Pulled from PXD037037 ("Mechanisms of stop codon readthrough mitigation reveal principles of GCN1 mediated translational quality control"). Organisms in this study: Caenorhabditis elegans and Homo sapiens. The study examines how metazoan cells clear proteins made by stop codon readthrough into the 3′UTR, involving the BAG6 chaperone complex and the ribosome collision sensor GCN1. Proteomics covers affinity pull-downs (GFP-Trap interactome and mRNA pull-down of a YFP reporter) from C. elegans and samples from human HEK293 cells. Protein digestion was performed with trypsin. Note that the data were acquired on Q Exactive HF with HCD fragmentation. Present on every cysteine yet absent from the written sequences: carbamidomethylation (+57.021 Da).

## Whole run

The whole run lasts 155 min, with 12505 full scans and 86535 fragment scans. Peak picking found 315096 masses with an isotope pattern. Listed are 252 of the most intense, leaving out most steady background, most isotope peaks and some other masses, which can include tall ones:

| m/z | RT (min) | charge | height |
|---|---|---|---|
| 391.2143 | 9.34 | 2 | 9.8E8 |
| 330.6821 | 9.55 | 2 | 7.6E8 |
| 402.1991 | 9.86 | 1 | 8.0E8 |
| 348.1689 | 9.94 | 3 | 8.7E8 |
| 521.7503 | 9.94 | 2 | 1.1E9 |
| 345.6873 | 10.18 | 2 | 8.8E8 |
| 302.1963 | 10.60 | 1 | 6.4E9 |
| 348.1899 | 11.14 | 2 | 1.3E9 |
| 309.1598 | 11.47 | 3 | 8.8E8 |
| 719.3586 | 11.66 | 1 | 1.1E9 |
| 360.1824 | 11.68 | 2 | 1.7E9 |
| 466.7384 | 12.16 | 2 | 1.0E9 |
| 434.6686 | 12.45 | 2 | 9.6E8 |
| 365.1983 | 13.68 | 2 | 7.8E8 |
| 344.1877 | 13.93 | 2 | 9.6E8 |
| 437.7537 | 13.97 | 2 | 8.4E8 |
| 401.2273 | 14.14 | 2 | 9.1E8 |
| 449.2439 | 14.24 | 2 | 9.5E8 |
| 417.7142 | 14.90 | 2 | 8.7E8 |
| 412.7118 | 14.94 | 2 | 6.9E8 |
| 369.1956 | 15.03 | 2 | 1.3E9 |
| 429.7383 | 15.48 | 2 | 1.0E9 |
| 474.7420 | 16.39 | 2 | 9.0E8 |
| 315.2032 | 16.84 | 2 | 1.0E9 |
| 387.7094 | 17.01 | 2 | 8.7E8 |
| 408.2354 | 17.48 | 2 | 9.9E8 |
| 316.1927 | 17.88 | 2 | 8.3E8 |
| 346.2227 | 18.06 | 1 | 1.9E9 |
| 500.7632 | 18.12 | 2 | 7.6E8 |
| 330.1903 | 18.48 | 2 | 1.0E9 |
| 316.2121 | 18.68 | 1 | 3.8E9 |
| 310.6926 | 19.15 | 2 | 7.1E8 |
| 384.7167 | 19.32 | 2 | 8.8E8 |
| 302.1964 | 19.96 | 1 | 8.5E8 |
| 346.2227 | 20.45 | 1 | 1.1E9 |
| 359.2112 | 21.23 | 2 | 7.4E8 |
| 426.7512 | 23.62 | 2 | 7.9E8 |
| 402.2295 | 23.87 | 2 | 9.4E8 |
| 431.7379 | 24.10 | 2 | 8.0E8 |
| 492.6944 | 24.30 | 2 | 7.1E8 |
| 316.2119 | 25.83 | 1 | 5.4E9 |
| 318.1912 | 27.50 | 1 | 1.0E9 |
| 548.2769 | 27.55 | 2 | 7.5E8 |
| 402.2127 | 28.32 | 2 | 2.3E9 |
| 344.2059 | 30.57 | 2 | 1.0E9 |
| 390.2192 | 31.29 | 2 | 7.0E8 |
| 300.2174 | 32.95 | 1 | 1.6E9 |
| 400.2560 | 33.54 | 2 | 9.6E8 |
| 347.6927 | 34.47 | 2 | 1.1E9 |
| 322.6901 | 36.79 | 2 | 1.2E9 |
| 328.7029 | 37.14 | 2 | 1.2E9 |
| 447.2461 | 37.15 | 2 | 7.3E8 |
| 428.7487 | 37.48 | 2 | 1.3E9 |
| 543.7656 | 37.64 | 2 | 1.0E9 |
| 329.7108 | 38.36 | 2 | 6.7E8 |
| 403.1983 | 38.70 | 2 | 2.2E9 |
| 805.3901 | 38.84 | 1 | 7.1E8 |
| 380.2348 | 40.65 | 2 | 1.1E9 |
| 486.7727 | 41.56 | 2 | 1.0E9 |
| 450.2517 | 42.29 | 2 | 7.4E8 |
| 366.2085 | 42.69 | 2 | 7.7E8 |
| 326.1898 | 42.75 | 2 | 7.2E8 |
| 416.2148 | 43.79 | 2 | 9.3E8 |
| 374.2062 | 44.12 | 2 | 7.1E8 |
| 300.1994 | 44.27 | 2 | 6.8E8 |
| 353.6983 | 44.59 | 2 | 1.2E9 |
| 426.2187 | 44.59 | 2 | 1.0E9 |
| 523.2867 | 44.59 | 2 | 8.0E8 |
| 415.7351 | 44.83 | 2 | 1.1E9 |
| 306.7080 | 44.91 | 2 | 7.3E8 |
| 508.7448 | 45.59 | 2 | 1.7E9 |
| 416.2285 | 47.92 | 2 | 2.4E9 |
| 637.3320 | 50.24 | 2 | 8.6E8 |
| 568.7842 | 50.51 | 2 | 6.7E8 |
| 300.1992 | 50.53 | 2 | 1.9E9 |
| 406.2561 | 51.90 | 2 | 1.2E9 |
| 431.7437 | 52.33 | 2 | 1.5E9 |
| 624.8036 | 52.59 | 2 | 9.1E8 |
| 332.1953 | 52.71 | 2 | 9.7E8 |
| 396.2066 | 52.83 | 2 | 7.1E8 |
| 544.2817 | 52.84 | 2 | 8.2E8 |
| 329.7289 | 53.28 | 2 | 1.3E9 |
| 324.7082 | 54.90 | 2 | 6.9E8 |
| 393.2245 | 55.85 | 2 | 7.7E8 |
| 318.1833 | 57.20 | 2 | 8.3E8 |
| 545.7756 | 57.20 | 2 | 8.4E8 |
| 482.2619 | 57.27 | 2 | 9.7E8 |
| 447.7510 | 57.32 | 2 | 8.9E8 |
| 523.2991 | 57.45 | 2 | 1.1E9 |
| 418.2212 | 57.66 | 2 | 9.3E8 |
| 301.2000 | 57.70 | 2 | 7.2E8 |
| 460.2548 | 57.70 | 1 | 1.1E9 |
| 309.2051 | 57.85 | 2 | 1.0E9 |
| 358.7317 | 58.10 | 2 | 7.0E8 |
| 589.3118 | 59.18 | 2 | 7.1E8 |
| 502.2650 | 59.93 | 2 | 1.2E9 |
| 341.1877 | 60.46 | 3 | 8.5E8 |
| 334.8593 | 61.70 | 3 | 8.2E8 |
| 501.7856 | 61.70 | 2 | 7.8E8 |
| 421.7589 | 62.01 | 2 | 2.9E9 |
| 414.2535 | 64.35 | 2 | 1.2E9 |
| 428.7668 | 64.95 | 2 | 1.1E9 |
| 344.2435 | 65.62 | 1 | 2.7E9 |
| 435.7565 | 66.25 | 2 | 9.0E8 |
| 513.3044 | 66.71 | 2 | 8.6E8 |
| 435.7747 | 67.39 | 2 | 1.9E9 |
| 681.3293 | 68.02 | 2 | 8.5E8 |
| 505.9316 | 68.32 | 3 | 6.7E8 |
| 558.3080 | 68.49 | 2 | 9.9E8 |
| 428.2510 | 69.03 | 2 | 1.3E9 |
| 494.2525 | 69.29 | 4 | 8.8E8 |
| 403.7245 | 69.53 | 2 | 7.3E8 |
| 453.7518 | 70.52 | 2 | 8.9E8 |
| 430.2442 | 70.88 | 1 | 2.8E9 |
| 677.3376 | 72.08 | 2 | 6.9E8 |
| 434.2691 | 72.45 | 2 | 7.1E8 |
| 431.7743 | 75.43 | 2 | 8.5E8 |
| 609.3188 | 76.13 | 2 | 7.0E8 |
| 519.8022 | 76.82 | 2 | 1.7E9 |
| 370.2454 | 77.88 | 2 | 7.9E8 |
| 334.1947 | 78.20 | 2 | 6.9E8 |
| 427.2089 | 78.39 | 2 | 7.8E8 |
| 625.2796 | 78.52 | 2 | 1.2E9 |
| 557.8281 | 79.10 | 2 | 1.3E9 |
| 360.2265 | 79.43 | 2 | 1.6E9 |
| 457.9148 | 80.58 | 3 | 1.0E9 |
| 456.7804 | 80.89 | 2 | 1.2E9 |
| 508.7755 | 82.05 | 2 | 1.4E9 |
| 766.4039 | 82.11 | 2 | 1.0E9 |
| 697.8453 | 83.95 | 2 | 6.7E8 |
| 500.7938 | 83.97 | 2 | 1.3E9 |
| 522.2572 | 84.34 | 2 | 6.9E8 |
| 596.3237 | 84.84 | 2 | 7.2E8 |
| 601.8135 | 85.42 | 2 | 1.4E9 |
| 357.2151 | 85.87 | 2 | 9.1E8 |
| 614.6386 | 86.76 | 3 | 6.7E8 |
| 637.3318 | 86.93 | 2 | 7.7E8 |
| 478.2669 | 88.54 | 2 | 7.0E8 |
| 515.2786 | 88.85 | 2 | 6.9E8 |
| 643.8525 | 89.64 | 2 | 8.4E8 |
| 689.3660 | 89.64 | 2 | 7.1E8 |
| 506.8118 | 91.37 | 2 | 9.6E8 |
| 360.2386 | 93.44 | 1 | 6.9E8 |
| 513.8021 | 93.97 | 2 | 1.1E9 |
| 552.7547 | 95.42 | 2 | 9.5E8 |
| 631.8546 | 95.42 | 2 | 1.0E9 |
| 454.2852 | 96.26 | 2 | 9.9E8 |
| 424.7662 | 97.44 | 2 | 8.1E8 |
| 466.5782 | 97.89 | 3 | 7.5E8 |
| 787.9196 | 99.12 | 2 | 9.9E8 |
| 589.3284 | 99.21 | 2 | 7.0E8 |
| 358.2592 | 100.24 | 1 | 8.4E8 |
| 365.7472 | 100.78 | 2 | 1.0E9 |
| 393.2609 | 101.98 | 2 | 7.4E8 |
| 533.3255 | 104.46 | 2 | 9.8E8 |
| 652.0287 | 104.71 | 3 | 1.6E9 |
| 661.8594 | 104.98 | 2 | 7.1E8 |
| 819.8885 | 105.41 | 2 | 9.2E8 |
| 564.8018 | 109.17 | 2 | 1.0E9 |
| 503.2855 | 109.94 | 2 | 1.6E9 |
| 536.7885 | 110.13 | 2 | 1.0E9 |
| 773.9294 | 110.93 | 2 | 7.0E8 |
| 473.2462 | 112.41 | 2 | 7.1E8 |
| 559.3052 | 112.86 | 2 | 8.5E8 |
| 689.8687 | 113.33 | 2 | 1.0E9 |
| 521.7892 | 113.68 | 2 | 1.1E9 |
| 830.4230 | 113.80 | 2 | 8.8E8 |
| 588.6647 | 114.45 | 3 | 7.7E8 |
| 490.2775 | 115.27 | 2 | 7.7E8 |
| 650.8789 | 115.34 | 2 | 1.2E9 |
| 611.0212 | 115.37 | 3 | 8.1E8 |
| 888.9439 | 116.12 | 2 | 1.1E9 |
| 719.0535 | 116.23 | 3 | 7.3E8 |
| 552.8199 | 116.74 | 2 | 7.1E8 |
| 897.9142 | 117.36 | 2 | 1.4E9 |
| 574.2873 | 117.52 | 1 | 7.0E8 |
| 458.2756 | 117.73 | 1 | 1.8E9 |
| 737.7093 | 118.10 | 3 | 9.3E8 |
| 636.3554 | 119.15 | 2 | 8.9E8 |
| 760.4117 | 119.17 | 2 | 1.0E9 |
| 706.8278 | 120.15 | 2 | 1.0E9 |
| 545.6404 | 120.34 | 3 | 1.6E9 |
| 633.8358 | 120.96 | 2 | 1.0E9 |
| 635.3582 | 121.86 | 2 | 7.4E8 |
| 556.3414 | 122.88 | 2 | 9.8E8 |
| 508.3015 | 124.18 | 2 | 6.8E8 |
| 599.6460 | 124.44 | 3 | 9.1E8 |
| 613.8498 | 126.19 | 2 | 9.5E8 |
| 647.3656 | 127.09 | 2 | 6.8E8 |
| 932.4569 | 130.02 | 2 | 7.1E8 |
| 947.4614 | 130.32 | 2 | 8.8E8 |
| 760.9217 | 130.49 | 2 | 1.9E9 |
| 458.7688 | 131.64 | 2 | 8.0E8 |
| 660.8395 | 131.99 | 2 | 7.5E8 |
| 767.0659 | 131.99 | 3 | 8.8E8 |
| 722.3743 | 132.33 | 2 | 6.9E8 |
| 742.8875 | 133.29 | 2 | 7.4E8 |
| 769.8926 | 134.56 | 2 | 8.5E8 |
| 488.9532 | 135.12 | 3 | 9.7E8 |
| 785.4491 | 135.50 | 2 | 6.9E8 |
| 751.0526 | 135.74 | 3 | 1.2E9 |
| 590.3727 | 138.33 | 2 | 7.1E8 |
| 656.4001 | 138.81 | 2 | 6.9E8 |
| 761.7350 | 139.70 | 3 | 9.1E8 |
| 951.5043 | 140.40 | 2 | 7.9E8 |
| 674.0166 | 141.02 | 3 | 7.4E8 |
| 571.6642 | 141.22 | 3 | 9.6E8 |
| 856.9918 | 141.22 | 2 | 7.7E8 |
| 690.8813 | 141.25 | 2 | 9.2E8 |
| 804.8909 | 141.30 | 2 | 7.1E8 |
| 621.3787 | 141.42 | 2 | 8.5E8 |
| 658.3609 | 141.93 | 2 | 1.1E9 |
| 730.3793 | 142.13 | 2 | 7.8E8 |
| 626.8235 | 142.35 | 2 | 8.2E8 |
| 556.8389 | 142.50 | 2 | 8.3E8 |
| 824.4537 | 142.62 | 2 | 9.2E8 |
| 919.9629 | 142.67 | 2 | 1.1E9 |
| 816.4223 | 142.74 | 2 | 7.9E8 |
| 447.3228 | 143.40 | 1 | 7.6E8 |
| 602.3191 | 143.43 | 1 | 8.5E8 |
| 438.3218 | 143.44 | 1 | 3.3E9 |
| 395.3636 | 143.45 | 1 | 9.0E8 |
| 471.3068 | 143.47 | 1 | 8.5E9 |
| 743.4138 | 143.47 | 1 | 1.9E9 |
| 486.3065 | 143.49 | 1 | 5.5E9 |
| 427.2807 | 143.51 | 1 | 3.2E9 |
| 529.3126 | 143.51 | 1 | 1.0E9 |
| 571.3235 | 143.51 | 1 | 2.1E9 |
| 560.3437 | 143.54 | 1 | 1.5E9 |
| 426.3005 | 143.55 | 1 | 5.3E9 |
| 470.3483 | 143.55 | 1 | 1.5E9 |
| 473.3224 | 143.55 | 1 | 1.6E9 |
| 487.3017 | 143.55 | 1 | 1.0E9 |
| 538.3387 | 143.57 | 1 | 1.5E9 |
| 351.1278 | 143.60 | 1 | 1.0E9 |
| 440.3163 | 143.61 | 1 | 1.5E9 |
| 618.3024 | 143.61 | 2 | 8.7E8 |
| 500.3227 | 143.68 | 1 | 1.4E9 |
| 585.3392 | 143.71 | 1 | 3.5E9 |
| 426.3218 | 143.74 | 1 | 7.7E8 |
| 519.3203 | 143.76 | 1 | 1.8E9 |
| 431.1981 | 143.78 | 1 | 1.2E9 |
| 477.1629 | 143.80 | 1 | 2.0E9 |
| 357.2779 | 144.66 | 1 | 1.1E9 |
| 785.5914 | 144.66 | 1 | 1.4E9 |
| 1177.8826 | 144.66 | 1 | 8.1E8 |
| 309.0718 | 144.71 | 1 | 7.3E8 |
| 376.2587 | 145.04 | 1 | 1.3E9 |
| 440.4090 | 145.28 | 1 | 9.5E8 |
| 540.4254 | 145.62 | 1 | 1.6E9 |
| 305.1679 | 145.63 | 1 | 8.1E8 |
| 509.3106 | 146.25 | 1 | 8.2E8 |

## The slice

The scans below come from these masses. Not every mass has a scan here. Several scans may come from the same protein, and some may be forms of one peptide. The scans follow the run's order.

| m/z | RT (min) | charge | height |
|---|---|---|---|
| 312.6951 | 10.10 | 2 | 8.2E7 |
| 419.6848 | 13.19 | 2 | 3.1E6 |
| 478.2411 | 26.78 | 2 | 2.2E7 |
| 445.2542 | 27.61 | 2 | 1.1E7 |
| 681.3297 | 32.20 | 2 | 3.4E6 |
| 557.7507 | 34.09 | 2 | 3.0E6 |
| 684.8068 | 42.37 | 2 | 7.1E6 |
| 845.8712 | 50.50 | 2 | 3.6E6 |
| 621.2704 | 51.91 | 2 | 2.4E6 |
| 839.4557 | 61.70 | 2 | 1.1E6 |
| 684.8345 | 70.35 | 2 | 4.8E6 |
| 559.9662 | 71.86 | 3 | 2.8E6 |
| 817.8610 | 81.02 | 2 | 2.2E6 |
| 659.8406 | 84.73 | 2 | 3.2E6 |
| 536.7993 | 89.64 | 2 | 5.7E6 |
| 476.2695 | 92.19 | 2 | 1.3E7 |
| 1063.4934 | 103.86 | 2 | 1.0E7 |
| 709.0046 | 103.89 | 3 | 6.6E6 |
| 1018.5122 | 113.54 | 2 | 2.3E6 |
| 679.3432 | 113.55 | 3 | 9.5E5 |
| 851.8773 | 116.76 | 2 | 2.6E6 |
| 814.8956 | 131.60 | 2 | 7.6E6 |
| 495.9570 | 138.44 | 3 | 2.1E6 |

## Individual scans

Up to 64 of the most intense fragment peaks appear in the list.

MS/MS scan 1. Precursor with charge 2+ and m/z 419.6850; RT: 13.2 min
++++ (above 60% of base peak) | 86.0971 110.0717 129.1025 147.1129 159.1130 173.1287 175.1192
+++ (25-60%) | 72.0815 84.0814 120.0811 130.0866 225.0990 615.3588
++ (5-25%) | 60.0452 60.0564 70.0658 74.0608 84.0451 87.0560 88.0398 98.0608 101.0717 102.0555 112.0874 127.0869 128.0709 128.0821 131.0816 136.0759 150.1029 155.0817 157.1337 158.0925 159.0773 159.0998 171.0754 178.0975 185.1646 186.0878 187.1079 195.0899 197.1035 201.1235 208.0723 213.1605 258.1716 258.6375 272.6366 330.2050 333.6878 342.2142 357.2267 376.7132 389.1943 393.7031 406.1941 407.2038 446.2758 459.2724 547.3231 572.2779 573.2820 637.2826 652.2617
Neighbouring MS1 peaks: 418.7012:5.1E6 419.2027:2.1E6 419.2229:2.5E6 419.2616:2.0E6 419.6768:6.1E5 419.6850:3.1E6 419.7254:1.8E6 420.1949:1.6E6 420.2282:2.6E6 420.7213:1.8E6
Peak assignments: a1 at 60.05 | V immonium at 72.08 | K-17 immonium at 84.08 | D immonium at 88.04 | y1-18 at 129.10 | y1-17 at 130.09 | y1 at 147.11 | a2 at 159.11 | b2 at 187.11 | y4-17^2+ at 195.09 | y4 at 406.19 | y6 at 652.26
Best match: SVDMGSDK
Confidence: 0.90
Source protein: Zinc transporter ZIP11 (zipt-11, P91354)

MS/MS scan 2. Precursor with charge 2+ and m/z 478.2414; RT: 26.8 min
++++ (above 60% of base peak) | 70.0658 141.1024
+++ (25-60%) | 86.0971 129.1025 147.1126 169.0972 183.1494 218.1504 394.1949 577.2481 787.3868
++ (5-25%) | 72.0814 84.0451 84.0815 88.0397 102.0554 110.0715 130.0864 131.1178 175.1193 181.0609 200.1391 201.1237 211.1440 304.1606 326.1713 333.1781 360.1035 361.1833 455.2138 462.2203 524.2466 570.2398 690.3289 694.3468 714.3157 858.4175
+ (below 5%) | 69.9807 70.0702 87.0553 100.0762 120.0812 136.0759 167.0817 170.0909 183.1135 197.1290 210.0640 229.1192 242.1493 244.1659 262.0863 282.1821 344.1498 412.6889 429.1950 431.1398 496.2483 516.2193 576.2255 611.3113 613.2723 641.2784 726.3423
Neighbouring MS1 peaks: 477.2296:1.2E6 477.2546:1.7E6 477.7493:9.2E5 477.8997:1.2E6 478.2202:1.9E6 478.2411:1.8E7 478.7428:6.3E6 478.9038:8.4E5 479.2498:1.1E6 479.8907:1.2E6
Peak assignments: P immonium at 70.07 | E-18 immonium at 84.05 | K-17 immonium at 84.08 | L/I immonium at 86.10 | D immonium at 88.04 | E immonium at 102.06 | y1-18 at 129.10 | y1-17 at 130.09 | a2 at 141.10 | y1 at 147.11 | b2 at 169.10 | internal PI-28 at 183.15 | y2-18 at 200.14 | y2-17 at 201.12 | internal PI at 211.14 | y2 at 218.15 | internal ID at 229.12 | internal API at 282.18 | internal PID at 326.17 | y3 at 333.18 | internal DED at 360.10 | y7^2+ at 394.19 | internal DEDA at 431.14 | internal PIDE at 455.21 | y4 at 462.22 | internal PIDED at 570.24 | y5 at 577.25 | internal PIDEDA at 641.28 | y6 at 690.33 | y7 at 787.39 | y8 at 858.42
Best match: PAPIDEDAK
Confidence: 0.99
Source protein: Probable serine--tRNA ligase, cytoplasmic (sars-1, Q18678)

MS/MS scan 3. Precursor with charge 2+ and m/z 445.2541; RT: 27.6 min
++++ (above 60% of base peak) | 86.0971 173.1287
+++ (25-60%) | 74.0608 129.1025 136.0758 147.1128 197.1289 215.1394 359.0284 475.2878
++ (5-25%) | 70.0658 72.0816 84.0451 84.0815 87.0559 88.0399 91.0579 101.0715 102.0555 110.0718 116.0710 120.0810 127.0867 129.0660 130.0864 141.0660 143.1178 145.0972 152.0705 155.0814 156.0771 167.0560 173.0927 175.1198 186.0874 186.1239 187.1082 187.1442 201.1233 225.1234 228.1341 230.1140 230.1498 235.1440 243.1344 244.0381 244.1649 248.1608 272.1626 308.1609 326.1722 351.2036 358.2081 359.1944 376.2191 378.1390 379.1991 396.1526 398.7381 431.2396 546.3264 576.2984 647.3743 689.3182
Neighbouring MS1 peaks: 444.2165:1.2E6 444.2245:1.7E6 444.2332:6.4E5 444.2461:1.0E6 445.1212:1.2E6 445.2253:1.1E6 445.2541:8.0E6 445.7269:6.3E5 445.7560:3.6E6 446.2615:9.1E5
Peak assignments: V immonium at 72.08 | T immonium at 74.06 | E-18 immonium at 84.05 | K-17 immonium at 84.08 | L/I immonium at 86.10 | Q immonium at 101.07 | a1 at 102.06 | y1-18 at 129.10 | y1-17 at 130.09 | y1 at 147.11 | a2 at 215.14 | b2-18 at 225.12 | y2-18 at 230.15 | b2 at 243.13 | y2 at 248.16 | internal TAV at 272.16 | b3-18 at 326.17 | y3-18 at 358.21 | y3-17 at 359.19 | y3 at 376.22 | y4 at 475.29 | y5 at 546.33 | y6 at 647.37
Best match: ELTAVQTK
Confidence: 0.99
Source protein: Fibronectin type-III domain-containing protein (let-805, Q9UB28)

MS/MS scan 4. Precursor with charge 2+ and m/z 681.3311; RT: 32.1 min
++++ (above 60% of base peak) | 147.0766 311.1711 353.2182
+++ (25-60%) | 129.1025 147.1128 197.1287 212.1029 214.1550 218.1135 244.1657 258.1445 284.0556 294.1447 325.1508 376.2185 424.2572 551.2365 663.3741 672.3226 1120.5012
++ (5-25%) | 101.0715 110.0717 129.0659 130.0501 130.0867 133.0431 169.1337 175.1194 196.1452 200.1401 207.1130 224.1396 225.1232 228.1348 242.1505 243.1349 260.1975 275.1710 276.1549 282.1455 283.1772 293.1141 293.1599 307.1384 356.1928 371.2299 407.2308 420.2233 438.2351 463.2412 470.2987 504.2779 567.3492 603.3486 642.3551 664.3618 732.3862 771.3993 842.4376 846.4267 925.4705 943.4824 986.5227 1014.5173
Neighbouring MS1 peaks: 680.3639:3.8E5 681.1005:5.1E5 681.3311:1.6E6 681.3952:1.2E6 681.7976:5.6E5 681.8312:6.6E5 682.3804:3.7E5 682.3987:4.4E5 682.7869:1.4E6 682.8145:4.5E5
Peak assignments: a1 at 101.07 | y1-18 at 129.10 | y1-17 at 130.09 | C(cam) immonium at 133.04 | y1 at 147.11 | y2-18 at 200.14 | a2 at 214.16 | b2-18 at 224.14 | b2-17 at 225.12 | internal LGG at 228.13 | b2 at 242.15 | y3-17 at 258.14 | y3 at 275.17 | b3-17 at 282.15 | b4 at 356.19 | y4 at 376.22 | y5 at 504.28 | y6 at 603.35 | precursor-18^2+ at 672.32 | y7 at 732.39 | y8 at 846.43 | y11 at 1120.50
Best match: QLGGCNEVQTGAK
Confidence: 0.99
Source protein: Fibronectin type-III domain-containing protein (let-805, Q9UB28)

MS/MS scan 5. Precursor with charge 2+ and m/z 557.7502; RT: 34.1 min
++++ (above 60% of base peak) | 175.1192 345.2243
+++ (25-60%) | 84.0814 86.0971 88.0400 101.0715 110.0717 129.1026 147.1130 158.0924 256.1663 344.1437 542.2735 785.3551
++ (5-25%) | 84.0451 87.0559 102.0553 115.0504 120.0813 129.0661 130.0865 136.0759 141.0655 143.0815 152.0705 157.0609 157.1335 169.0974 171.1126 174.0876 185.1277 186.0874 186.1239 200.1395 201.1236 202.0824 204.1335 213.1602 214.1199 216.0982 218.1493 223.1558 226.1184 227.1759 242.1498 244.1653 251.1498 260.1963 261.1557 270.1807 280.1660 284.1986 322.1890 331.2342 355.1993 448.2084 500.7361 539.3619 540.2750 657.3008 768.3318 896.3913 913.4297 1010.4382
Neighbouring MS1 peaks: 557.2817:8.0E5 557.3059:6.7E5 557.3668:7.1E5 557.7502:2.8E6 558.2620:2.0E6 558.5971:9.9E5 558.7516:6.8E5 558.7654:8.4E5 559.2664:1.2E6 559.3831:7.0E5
Peak assignments: Q-17 immonium at 84.05 | a1 at 87.06 | D immonium at 88.04 | Q immonium at 101.07 | F immonium at 120.08 | Y immonium at 136.08 | y1-17 at 158.09 | a2 at 174.09 | y1 at 175.12 | b2 at 202.08 | y2 at 322.19 | y7-18^2+ at 448.21 | y8^2+ at 500.74 | y4 at 542.27 | y5 at 657.30 | y6-17 at 768.33 | y6 at 785.36 | y7-17 at 896.39 | y7 at 913.43
Best match: NSQQDGYFR
Confidence: 0.99
Source protein: TPR_REGION domain-containing protein (ttc-17, Q22554)

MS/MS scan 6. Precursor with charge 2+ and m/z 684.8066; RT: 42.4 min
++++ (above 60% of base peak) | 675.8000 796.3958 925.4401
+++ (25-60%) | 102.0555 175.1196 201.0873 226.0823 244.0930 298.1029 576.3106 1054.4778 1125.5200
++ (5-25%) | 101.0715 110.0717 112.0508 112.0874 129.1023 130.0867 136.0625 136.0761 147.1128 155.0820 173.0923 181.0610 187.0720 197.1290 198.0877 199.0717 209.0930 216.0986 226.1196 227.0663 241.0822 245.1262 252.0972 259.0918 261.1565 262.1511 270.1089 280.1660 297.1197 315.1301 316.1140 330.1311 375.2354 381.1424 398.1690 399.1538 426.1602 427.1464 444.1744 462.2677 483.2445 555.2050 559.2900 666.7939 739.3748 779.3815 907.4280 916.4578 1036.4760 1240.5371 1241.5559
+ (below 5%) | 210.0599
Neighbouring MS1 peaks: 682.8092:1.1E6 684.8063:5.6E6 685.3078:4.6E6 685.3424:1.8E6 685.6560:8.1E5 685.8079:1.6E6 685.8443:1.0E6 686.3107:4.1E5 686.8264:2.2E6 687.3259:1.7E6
Peak assignments: a1 at 101.07 | E immonium at 102.06 | R-17 immonium at 112.09 | Y immonium at 136.08 | internal AE-28 at 173.09 | y1 at 175.12 | internal DA at 187.07 | internal AE at 201.09 | a2 at 216.10 | b2-18 at 226.08 | b2-17 at 227.07 | internal EE-18 at 241.08 | b2 at 244.09 | y2-17 at 245.13 | internal EE at 259.09 | y2 at 262.15 | b3-18 at 297.12 | b3-17 at 298.10 | b3 at 315.13 | internal DAE at 316.11 | internal AEE at 330.13 | y3 at 375.24 | b4-18 at 426.16 | b4-17 at 427.15 | b4 at 444.17 | y4 at 462.27 | b5-18 at 555.21 | y5-17 at 559.29 | y5 at 576.31 | precursor-18^2+ at 675.80 | y6 at 739.37 | y7 at 796.40 | y8-18 at 907.43 | y8 at 925.44 | y9-18 at 1036.48 | y9 at 1054.48 | y10 at 1125.52 | y11 at 1240.54
Best match: QDAEEGYNSLSR
Confidence: 0.99
Source protein: Fibronectin type-III domain-containing protein (let-805, Q9UB28)

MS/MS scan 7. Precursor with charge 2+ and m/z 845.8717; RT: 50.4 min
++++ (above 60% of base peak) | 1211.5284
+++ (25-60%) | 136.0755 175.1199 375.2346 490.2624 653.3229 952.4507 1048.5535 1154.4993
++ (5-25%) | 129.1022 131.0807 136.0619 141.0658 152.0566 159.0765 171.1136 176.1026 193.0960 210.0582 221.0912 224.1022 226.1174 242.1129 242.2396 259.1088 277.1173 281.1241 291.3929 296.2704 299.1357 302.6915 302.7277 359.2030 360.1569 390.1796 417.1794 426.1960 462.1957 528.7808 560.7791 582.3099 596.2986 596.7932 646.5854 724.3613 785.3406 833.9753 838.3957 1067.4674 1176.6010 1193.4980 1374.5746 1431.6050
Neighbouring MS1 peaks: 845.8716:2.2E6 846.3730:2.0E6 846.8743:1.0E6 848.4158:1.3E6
Peak assignments: a2 at 131.08 | Y immonium at 136.08 | b2-18 at 141.07 | b2 at 159.08 | y1 at 175.12 | internal GY-28 at 193.10 | internal GY at 221.09 | b3-18 at 242.11 | b4-18 at 299.14 | y3 at 375.23 | b5-18 at 462.20 | y4 at 490.26 | y5 at 653.32 | y6 at 724.36 | y7 at 838.40 | y8 at 952.45 | y9 at 1067.47 | y10 at 1154.50 | y11-18 at 1193.50 | y11 at 1211.53 | y12 at 1374.57 | y13 at 1431.61
Best match: GTTGYGSDNNAYDTVR
Confidence: 0.99
Source protein: Fibronectin type-III domain-containing protein (let-805, Q9UB28)

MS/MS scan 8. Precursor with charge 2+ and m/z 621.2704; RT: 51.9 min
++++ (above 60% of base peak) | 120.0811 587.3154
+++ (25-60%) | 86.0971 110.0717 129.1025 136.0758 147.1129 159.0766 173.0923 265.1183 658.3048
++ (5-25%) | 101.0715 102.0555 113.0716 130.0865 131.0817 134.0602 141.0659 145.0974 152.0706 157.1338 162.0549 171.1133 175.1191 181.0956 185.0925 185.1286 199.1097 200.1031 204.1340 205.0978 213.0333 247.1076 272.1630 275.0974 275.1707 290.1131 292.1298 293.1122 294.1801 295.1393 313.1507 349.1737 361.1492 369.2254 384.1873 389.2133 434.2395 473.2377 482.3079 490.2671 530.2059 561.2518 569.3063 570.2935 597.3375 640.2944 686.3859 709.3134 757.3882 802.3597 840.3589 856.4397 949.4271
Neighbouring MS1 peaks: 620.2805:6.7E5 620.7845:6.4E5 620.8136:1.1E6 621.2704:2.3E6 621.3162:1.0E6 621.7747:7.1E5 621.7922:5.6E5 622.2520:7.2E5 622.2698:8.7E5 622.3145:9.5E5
Peak assignments: a1 at 102.06 | F immonium at 120.08 | y1-18 at 129.10 | y1-17 at 130.09 | Y immonium at 136.08 | y1 at 147.11 | a2 at 265.12 | internal FGS at 292.13 | b2 at 293.11 | y3 at 349.17 | y5 at 561.25 | y6-18 at 640.29 | y6 at 658.30 | y8 at 802.36 | y9 at 949.43
Best match: EYFGSPPDSDK
Confidence: 0.99
Source protein: TPR_REGION domain-containing protein (ttc-17, Q22554)

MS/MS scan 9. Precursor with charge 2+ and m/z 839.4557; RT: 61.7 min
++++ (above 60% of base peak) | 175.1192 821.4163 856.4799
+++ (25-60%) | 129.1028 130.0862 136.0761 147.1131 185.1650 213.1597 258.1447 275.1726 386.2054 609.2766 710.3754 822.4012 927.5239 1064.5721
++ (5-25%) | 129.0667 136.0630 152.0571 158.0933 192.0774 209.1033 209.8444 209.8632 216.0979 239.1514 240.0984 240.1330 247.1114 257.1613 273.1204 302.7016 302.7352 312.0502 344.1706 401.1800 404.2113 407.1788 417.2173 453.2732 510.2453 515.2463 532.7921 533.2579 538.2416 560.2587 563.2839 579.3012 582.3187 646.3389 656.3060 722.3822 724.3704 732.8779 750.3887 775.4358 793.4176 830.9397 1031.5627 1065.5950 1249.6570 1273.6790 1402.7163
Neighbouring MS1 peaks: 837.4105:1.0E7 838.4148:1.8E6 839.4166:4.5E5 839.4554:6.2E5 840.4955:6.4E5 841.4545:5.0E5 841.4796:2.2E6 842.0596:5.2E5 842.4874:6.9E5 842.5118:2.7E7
Peak assignments: y1-18 at 129.10 | y1-17 at 130.09 | y1 at 147.11 | a2 at 185.17 | internal HA at 209.10 | b2 at 213.16 | internal TN at 216.10 | y2-18 at 257.16 | y2-17 at 258.14 | internal TNG at 273.12 | y2 at 275.17 | y3-18 at 386.21 | internal TNGQ at 401.18 | y3 at 404.21 | internal PLLE at 453.27 | y4-18 at 515.25 | y9^2+ at 532.79 | y4 at 533.26 | y5 at 646.34 | internal PLLEEQ at 710.38 | y13-17^2+ at 724.37 | y13^2+ at 732.88 | b7 at 750.39 | b8 at 821.42 | y7 at 856.48 | y8 at 927.52 | b10 at 1031.56 | y9 at 1064.57 | y11 at 1249.66 | b12 at 1273.68 | b13 at 1402.72
Best match: LVTNGQHAPLLEEQK selected as M+1
Confidence: 0.99
Source protein: Fibronectin type-III domain-containing protein (let-805, Q9UB28)

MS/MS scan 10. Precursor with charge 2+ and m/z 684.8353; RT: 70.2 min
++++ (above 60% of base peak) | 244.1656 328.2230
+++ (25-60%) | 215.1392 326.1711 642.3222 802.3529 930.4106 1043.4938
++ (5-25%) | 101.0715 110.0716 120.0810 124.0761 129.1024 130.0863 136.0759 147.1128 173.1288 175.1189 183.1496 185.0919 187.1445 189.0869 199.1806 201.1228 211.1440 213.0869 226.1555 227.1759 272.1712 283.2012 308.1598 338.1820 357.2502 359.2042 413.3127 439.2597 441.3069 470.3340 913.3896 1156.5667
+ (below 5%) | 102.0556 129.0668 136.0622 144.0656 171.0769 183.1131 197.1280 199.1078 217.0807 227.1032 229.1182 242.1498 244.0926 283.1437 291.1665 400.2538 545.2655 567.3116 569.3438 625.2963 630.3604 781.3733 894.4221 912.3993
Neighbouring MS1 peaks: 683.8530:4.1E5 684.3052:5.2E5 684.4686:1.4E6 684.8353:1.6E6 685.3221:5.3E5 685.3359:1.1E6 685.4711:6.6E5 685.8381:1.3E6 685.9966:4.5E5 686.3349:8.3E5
Peak assignments: Q immonium at 101.07 | E immonium at 102.06 | y1 at 175.12 | a2 at 185.09 | b2 at 213.09 | y2 at 272.17 | b3-18 at 308.16 | b3 at 326.17 | y3 at 359.20 | b4 at 439.26 | y5 at 545.27 | b5 at 567.31 | y6-17 at 625.30 | y6 at 642.32 | y7 at 802.35 | y8-18 at 912.40 | y8-17 at 913.39 | y8 at 930.41 | y9 at 1043.49 | y10 at 1156.57
Best match: DPLLQCPGESPR
Confidence: 0.99
Source protein: Fibronectin type-III domain-containing protein (let-805, Q9UB28)

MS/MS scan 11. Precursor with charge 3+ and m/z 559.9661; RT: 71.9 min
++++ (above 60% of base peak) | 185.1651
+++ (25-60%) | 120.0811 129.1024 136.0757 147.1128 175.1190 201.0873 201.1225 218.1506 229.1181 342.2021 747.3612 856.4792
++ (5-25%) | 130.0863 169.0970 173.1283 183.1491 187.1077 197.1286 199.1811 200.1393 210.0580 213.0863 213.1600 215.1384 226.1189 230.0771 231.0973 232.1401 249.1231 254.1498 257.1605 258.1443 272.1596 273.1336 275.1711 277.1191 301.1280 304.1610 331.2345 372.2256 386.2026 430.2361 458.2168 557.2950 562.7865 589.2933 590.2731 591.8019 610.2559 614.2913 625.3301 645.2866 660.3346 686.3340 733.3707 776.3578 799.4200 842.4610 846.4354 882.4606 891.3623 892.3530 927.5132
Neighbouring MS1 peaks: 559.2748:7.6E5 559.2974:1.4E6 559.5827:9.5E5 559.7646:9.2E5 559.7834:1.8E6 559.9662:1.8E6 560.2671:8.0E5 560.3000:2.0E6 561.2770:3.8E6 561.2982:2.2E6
Peak assignments: y1-18 at 129.10 | y1-17 at 130.09 | y1 at 147.11 | a2 at 185.17 | b2 at 213.16 | y2-18 at 257.16 | y2-17 at 258.14 | y2 at 275.17 | y3-18 at 386.20 | y11^2+ at 625.33 | y13^2+ at 733.37 | y7 at 856.48 | y8 at 927.51
Best match: LVTN[Deamidated]GQHAPLLEEQK
Confidence: 0.85
Source protein: Fibronectin type-III domain-containing protein (let-805, Q9UB28)

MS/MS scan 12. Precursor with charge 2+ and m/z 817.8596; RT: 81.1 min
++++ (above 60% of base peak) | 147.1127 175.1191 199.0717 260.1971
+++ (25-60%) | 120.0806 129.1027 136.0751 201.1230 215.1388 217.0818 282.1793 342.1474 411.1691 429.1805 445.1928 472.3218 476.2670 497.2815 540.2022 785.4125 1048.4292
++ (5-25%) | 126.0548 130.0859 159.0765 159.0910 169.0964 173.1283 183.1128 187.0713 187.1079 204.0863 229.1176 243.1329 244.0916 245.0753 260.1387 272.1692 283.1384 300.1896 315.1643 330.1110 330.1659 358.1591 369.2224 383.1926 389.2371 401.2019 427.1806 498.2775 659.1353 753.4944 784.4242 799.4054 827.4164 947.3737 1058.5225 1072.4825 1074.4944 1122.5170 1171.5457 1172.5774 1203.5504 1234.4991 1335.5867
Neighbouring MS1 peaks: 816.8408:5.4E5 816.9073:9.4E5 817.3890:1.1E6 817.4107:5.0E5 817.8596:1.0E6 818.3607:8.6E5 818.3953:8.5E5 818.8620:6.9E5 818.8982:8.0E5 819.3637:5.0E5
Peak assignments: a2 at 159.08 | W immonium at 159.09 | y1 at 175.12 | b2 at 187.07 | b4-18 at 383.19 | b4 at 401.20 | y7 at 947.37 | y8 at 1048.43 | y9 at 1234.50 | y10 at 1335.59
Best match: ADITWTQ[Deamidated]PECEQR
Confidence: 0.55
Next best: ADITWTQPECEQ[Deamidated]R (prob. 0.40)
Source protein: Fibronectin type-III domain-containing protein (let-805, Q9UB28)

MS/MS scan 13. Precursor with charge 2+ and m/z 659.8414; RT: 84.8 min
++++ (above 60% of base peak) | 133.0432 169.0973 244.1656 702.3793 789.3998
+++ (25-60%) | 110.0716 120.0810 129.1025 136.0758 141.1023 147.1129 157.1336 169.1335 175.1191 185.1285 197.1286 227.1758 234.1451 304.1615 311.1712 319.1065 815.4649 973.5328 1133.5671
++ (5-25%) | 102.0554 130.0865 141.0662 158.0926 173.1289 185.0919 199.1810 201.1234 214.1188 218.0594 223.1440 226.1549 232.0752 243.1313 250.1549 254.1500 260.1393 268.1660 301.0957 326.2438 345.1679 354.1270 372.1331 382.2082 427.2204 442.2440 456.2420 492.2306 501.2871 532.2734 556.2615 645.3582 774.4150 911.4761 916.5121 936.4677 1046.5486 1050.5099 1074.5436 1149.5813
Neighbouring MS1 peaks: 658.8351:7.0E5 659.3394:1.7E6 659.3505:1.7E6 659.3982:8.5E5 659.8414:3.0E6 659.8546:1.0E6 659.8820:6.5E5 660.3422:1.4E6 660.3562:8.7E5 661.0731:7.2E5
Peak assignments: -
Best match: unassigned

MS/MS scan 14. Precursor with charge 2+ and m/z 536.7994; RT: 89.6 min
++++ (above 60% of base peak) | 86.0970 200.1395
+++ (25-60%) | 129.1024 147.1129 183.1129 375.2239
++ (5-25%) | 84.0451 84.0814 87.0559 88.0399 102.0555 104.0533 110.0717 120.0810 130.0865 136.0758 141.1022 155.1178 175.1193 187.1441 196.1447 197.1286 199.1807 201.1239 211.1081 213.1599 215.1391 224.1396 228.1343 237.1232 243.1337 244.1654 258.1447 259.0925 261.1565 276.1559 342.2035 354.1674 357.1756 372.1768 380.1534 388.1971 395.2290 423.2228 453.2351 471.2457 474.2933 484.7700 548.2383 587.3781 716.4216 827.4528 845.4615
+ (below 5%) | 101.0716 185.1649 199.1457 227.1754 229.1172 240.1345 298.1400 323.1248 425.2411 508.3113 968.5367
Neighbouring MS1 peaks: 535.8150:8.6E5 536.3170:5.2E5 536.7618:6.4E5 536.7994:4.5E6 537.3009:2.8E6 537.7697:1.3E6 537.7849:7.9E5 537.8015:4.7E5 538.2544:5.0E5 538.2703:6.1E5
Peak assignments: E-18 immonium at 84.05 | K-17 immonium at 84.08 | L/I immonium at 86.10 | a1 at 87.06 | E immonium at 102.06 | y1-18 at 129.10 | y1-17 at 130.09 | y1 at 147.11 | internal LV-28 at 185.16 | internal VV at 199.15 | a2 at 200.14 | internal VE-28 at 201.12 | b2-17 at 211.11 | internal LV at 213.16 | internal LE-28 at 215.14 | b2 at 228.13 | internal VE at 229.12 | internal LE at 243.13 | y2-18 at 258.14 | internal EE at 259.09 | y2 at 276.16 | internal ELV at 342.20 | internal LEE-18 at 354.17 | b3 at 357.18 | internal LEE at 372.18 | y3 at 375.22 | internal EELV at 471.25 | y4 at 474.29 | y5 at 587.38 | y6 at 716.42 | y7-18 at 827.45 | y7 at 845.46
Best match: NLEELVVEK
Confidence: 0.99
Source protein: TPR_REGION domain-containing protein (ttc-17, Q22554)

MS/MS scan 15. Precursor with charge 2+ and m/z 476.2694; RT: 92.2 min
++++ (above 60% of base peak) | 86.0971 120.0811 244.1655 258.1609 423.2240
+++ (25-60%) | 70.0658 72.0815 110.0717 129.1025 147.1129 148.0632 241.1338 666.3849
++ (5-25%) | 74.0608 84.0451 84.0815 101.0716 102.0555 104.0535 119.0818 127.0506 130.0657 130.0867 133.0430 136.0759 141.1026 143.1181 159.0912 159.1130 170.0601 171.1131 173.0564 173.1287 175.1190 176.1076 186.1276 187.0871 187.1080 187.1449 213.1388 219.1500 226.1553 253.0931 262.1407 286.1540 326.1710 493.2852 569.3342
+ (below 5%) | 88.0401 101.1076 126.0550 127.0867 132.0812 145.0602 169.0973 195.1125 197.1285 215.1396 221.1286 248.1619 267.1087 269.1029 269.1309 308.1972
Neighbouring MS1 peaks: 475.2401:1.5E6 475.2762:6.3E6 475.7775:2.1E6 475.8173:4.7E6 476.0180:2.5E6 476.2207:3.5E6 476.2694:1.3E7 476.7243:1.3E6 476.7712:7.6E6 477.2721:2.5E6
Peak assignments: P immonium at 70.07 | V immonium at 72.08 | K-17 immonium at 84.08 | L/I immonium at 86.10 | D immonium at 88.04 | K immonium at 101.11 | y1-18 at 129.10 | y1-17 at 130.09 | y1 at 147.11 | W immonium at 159.09 | y2-18 at 226.16 | y2 at 244.17 | a2 at 258.16 | b2 at 286.15 | internal PPI at 308.20 | internal PID at 326.17 | internal PPID at 423.22 | y5 at 569.33 | y6 at 666.38
Best match: WVPPIDPK
Confidence: 0.65
Source protein: Fibronectin type-III domain-containing protein (let-805, Q9UB28), if the peptide is right

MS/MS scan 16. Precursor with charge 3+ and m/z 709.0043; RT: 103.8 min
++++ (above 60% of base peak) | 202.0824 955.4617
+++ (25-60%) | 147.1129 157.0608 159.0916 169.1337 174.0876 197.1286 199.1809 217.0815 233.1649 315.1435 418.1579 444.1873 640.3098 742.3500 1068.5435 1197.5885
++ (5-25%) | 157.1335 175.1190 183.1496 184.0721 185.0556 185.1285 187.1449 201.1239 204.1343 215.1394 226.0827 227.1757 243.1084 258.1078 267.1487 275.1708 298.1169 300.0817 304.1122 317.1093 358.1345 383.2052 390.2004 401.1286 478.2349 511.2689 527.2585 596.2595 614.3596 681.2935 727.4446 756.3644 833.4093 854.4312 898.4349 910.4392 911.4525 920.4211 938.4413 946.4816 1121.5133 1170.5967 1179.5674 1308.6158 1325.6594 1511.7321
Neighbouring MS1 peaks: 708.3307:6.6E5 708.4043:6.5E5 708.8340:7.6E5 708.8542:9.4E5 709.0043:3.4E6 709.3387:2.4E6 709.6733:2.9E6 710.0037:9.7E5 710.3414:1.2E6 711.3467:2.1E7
Peak assignments: y1 at 147.11 | W immonium at 159.09 | internal PV-28 at 169.13 | a2 at 174.09 | b2-18 at 184.07 | b2-17 at 185.06 | internal PV at 197.13 | internal VT at 201.12 | b2 at 202.08 | y2 at 204.13 | internal DT at 217.08 | internal QE at 258.11 | y3 at 275.17 | b3-17 at 300.08 | internal SDT at 304.11 | internal WQ at 315.14 | b3 at 317.11 | y4 at 390.20 | b4-17 at 401.13 | b4 at 418.16 | internal WQE at 444.19 | y10^2+ at 478.23 | internal PVWQ at 511.27 | y5 at 527.26 | internal PVWQE at 640.31 | y7 at 742.35 | y14^2+ at 756.36 | y16^2+ at 854.43 | y9 at 898.43 | y10-17 at 938.44 | y10 at 955.46 | y11 at 1068.54 | y12-18 at 1179.57 | y12 at 1197.59 | y13-17 at 1308.62 | y13 at 1325.66 | y14 at 1511.73
Best match: NSDTPVWQEIGGVTNHDAGK
Confidence: 0.99
Source protein: Fibronectin type-III domain-containing protein (let-805, Q9UB28)

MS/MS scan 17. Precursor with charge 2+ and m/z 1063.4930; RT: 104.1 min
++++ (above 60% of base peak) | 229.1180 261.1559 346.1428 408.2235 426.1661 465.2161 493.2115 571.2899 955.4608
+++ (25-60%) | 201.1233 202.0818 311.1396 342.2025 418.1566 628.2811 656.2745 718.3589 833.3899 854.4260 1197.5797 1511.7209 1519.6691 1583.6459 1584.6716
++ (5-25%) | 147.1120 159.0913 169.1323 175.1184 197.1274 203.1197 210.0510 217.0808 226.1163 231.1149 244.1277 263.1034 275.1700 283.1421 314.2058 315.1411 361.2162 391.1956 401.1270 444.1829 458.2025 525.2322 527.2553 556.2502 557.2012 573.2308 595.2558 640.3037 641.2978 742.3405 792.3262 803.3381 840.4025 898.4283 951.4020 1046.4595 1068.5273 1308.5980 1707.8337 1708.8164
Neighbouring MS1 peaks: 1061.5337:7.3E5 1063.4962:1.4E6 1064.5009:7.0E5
Peak assignments: y1 at 147.11 | W immonium at 159.09 | b2 at 202.08 | y3 at 275.17 | b4-17 at 401.13 | b4 at 418.16 | internal WQE at 444.18 | y5 at 527.26 | internal PVWQE at 640.30 | y6 at 641.30 | y7 at 742.34 | y16^2+ at 854.43 | y9 at 898.43 | y10 at 955.46 | y11 at 1068.53 | y12 at 1197.58 | y13-17 at 1308.60 | y14 at 1511.72 | y16 at 1707.83
Best match: NSDTPVWQEIGGVTNHDAGK selected as M+1
Confidence: 0.60
Next best: N[Deamidated]SDTPVWQEIGGVTNHDAGK (prob. 0.30)
Source protein: Fibronectin type-III domain-containing protein (let-805, Q9UB28)

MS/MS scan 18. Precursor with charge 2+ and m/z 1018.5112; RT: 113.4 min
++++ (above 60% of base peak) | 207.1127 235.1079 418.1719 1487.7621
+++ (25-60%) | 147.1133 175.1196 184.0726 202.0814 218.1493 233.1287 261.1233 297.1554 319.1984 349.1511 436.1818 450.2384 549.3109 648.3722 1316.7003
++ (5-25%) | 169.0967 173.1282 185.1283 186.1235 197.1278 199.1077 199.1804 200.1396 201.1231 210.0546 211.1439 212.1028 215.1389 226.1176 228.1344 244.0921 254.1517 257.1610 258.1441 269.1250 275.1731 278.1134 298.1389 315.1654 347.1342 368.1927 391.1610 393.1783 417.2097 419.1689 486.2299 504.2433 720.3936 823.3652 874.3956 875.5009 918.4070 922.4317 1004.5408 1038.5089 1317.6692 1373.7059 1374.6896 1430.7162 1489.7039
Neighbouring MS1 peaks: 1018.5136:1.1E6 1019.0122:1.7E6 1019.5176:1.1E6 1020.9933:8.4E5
Peak assignments: y1 at 147.11 | internal NS-18 at 184.07 | y2-18 at 200.14 | y2-17 at 201.12 | internal NS at 202.08 | a2 at 207.11 | internal PN at 212.10 | y2 at 218.15 | internal NL at 228.13 | b2 at 235.11 | internal EN at 244.09 | internal SIG at 258.14 | internal GPN at 269.13 | internal YN at 278.11 | internal NSI-18 at 297.16 | internal NSI at 315.17 | y3 at 319.20 | b3 at 349.15 | b4-18 at 418.17 | b4 at 436.18 | y4 at 450.24 | y5 at 549.31 | y6 at 648.37 | y8 at 875.50 | y9 at 1004.54 | y12 at 1316.70 | y13 at 1373.71 | y14 at 1430.72 | y15 at 1487.76
Best match: AYNSIGGGPNTENLVVMTAK
Confidence: 0.99
Source protein: Fibronectin type-III domain-containing protein (let-805, Q9UB28)

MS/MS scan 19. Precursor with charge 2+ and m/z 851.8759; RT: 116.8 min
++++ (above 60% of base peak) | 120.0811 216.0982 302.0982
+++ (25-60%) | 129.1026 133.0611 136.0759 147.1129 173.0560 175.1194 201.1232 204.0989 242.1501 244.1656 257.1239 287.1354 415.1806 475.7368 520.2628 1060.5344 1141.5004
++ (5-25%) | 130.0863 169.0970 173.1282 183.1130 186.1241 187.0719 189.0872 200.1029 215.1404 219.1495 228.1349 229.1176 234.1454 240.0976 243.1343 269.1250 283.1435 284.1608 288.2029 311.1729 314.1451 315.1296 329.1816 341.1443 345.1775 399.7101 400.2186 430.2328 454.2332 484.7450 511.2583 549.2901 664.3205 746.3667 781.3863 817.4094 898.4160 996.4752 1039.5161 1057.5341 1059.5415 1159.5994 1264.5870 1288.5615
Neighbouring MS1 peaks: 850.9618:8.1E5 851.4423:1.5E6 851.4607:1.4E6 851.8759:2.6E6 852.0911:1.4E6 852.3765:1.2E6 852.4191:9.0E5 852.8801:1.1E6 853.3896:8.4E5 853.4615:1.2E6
Peak assignments: F immonium at 120.08 | y1-18 at 129.10 | y1-17 at 130.09 | y1 at 147.11 | b2 at 173.06 | y2 at 234.15 | b3 at 302.10 | y3-18 at 345.18 | b4 at 415.18 | y5 at 549.29 | y6 at 664.32 | y8 at 898.42 | y10 at 1141.50 | y11 at 1288.56
Best match: DGELFDQSFDSVESK
Confidence: 0.99
Source protein: TPR_REGION domain-containing protein (ttc-17, Q22554)

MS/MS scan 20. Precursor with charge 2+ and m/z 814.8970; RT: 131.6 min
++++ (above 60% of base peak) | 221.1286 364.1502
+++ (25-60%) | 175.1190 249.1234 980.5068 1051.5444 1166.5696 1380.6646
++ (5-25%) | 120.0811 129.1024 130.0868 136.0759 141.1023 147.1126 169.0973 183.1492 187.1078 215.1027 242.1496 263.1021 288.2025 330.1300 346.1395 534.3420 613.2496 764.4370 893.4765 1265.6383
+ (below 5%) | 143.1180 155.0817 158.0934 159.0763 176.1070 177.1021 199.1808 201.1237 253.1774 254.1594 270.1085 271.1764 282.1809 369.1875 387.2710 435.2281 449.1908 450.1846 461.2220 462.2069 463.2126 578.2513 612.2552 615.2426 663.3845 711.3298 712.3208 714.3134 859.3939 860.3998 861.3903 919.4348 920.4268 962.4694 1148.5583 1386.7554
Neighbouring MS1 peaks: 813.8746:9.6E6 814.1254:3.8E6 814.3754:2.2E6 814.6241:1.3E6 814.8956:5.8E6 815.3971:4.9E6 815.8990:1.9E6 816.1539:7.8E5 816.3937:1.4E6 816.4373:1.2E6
Peak assignments: F immonium at 120.08 | y1-17 at 158.09 | internal AS at 159.08 | y1 at 175.12 | internal DV-28 at 187.11 | internal DV at 215.10 | a2 at 221.13 | b2 at 249.12 | internal FD at 263.10 | y2-17 at 271.18 | y2 at 288.20 | internal DVD at 330.13 | b3-18 at 346.14 | b3 at 364.15 | y3 at 387.27 | y4 at 534.34 | b5 at 578.25 | y5 at 663.38 | y6 at 764.44 | y7 at 893.48 | y8 at 980.51 | y9 at 1051.54 | y10-18 at 1148.56 | y10 at 1166.57 | y11 at 1265.64 | y12 at 1380.66
Best match: TFDVDASETEFVIR
Confidence: 0.99
Source protein: Fibronectin type-III domain-containing protein (let-805, Q9UB28)

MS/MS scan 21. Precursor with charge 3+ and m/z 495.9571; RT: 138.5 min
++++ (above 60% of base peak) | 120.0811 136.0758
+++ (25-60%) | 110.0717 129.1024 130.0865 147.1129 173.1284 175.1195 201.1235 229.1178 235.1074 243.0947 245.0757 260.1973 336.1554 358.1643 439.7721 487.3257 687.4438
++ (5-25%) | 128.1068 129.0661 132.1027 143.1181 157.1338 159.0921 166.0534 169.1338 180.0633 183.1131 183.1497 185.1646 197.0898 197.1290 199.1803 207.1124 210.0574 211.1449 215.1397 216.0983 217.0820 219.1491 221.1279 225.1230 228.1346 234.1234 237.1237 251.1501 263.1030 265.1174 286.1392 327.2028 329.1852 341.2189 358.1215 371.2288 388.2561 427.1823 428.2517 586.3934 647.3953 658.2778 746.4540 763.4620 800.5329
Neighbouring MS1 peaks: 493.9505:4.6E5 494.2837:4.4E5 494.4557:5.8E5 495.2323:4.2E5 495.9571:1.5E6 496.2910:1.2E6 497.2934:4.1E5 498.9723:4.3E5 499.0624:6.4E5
Peak assignments: y1-18 at 129.10 | y1-17 at 130.09 | y1 at 147.11 | a2 at 201.12 | b2 at 229.12 | y2 at 260.20 | internal VVQ at 327.20 | internal LSQ at 329.19 | internal VQL at 341.22 | b3 at 358.16 | y3-17 at 371.23 | y3 at 388.26 | internal TVVQ at 428.25 | y4 at 487.33 | y5 at 586.39 | y6 at 687.44 | y7 at 800.53
Best match: IDELSQLTVVQLK
Confidence: 0.99
Source protein: Probable serine--tRNA ligase, cytoplasmic (sars-1, Q18678)

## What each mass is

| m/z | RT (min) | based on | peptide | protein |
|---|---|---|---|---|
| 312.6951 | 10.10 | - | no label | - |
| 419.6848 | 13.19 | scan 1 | SVDMGSDK | zipt-11 |
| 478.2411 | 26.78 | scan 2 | PAPIDEDAK | sars-1 |
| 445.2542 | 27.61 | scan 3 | ELTAVQTK | let-805 |
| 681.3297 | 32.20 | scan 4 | QLGGCNEVQTGAK | let-805 |
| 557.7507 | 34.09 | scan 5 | NSQQDGYFR | ttc-17 |
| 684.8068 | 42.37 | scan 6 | QDAEEGYNSLSR | let-805 |
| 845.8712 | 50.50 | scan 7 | GTTGYGSDNNAYDTVR | let-805 |
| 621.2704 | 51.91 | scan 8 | EYFGSPPDSDK | ttc-17 |
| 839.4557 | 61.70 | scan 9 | LVTNGQHAPLLEEQK selected as M+1 | let-805 |
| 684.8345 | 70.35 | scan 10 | DPLLQCPGESPR | let-805 |
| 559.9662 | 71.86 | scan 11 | LVTN[Deamidated]GQHAPLLEEQK | let-805 |
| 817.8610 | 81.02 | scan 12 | ADITWTQ[Deamidated]PECEQR (site uncertain) | let-805 |
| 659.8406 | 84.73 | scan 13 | no label | - |
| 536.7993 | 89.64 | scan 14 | NLEELVVEK | ttc-17 |
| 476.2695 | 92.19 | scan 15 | WVPPIDPK (uncertain) | let-805, if the peptide is right |
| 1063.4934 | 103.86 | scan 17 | NSDTPVWQEIGGVTNHDAGK selected as M+1 (uncertain) | let-805 |
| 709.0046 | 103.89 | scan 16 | NSDTPVWQEIGGVTNHDAGK | let-805 |
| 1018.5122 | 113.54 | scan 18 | AYNSIGGGPNTENLVVMTAK | let-805 |
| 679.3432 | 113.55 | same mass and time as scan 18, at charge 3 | AYNSIGGGPNTENLVVMTAK | let-805 |
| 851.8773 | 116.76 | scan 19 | DGELFDQSFDSVESK | ttc-17 |
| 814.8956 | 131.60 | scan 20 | TFDVDASETEFVIR | let-805 |
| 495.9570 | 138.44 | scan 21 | IDELSQLTVVQLK | sars-1 |

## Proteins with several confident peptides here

- Scans 2 and 21: 2 peptides of Probable serine--tRNA ligase, cytoplasmic (sars-1, Q18678). These scans cover residues 93-105 and 473-481 of its 487 residues.
- Scans 3, 4, 6, 7, 9, 10, 11, 12, 16, 17, 18 and 20: 10 peptides of Fibronectin type-III domain-containing protein (let-805, Q9UB28). These scans cover residues 2093-2112, 2170-2181, 2361-2380, 2639-2651, 3075-3087, 3247-3254, 3613-3626, 3945-3959, 4195-4206 and 4330-4345 of its 4450 residues. Scan 15 may belong here too.
- Scans 5, 8, 14 and 19: 4 peptides of TPR_REGION domain-containing protein (ttc-17, Q22554). These scans cover residues 138-148, 380-394, 414-422 and 546-554 of its 1280 residues.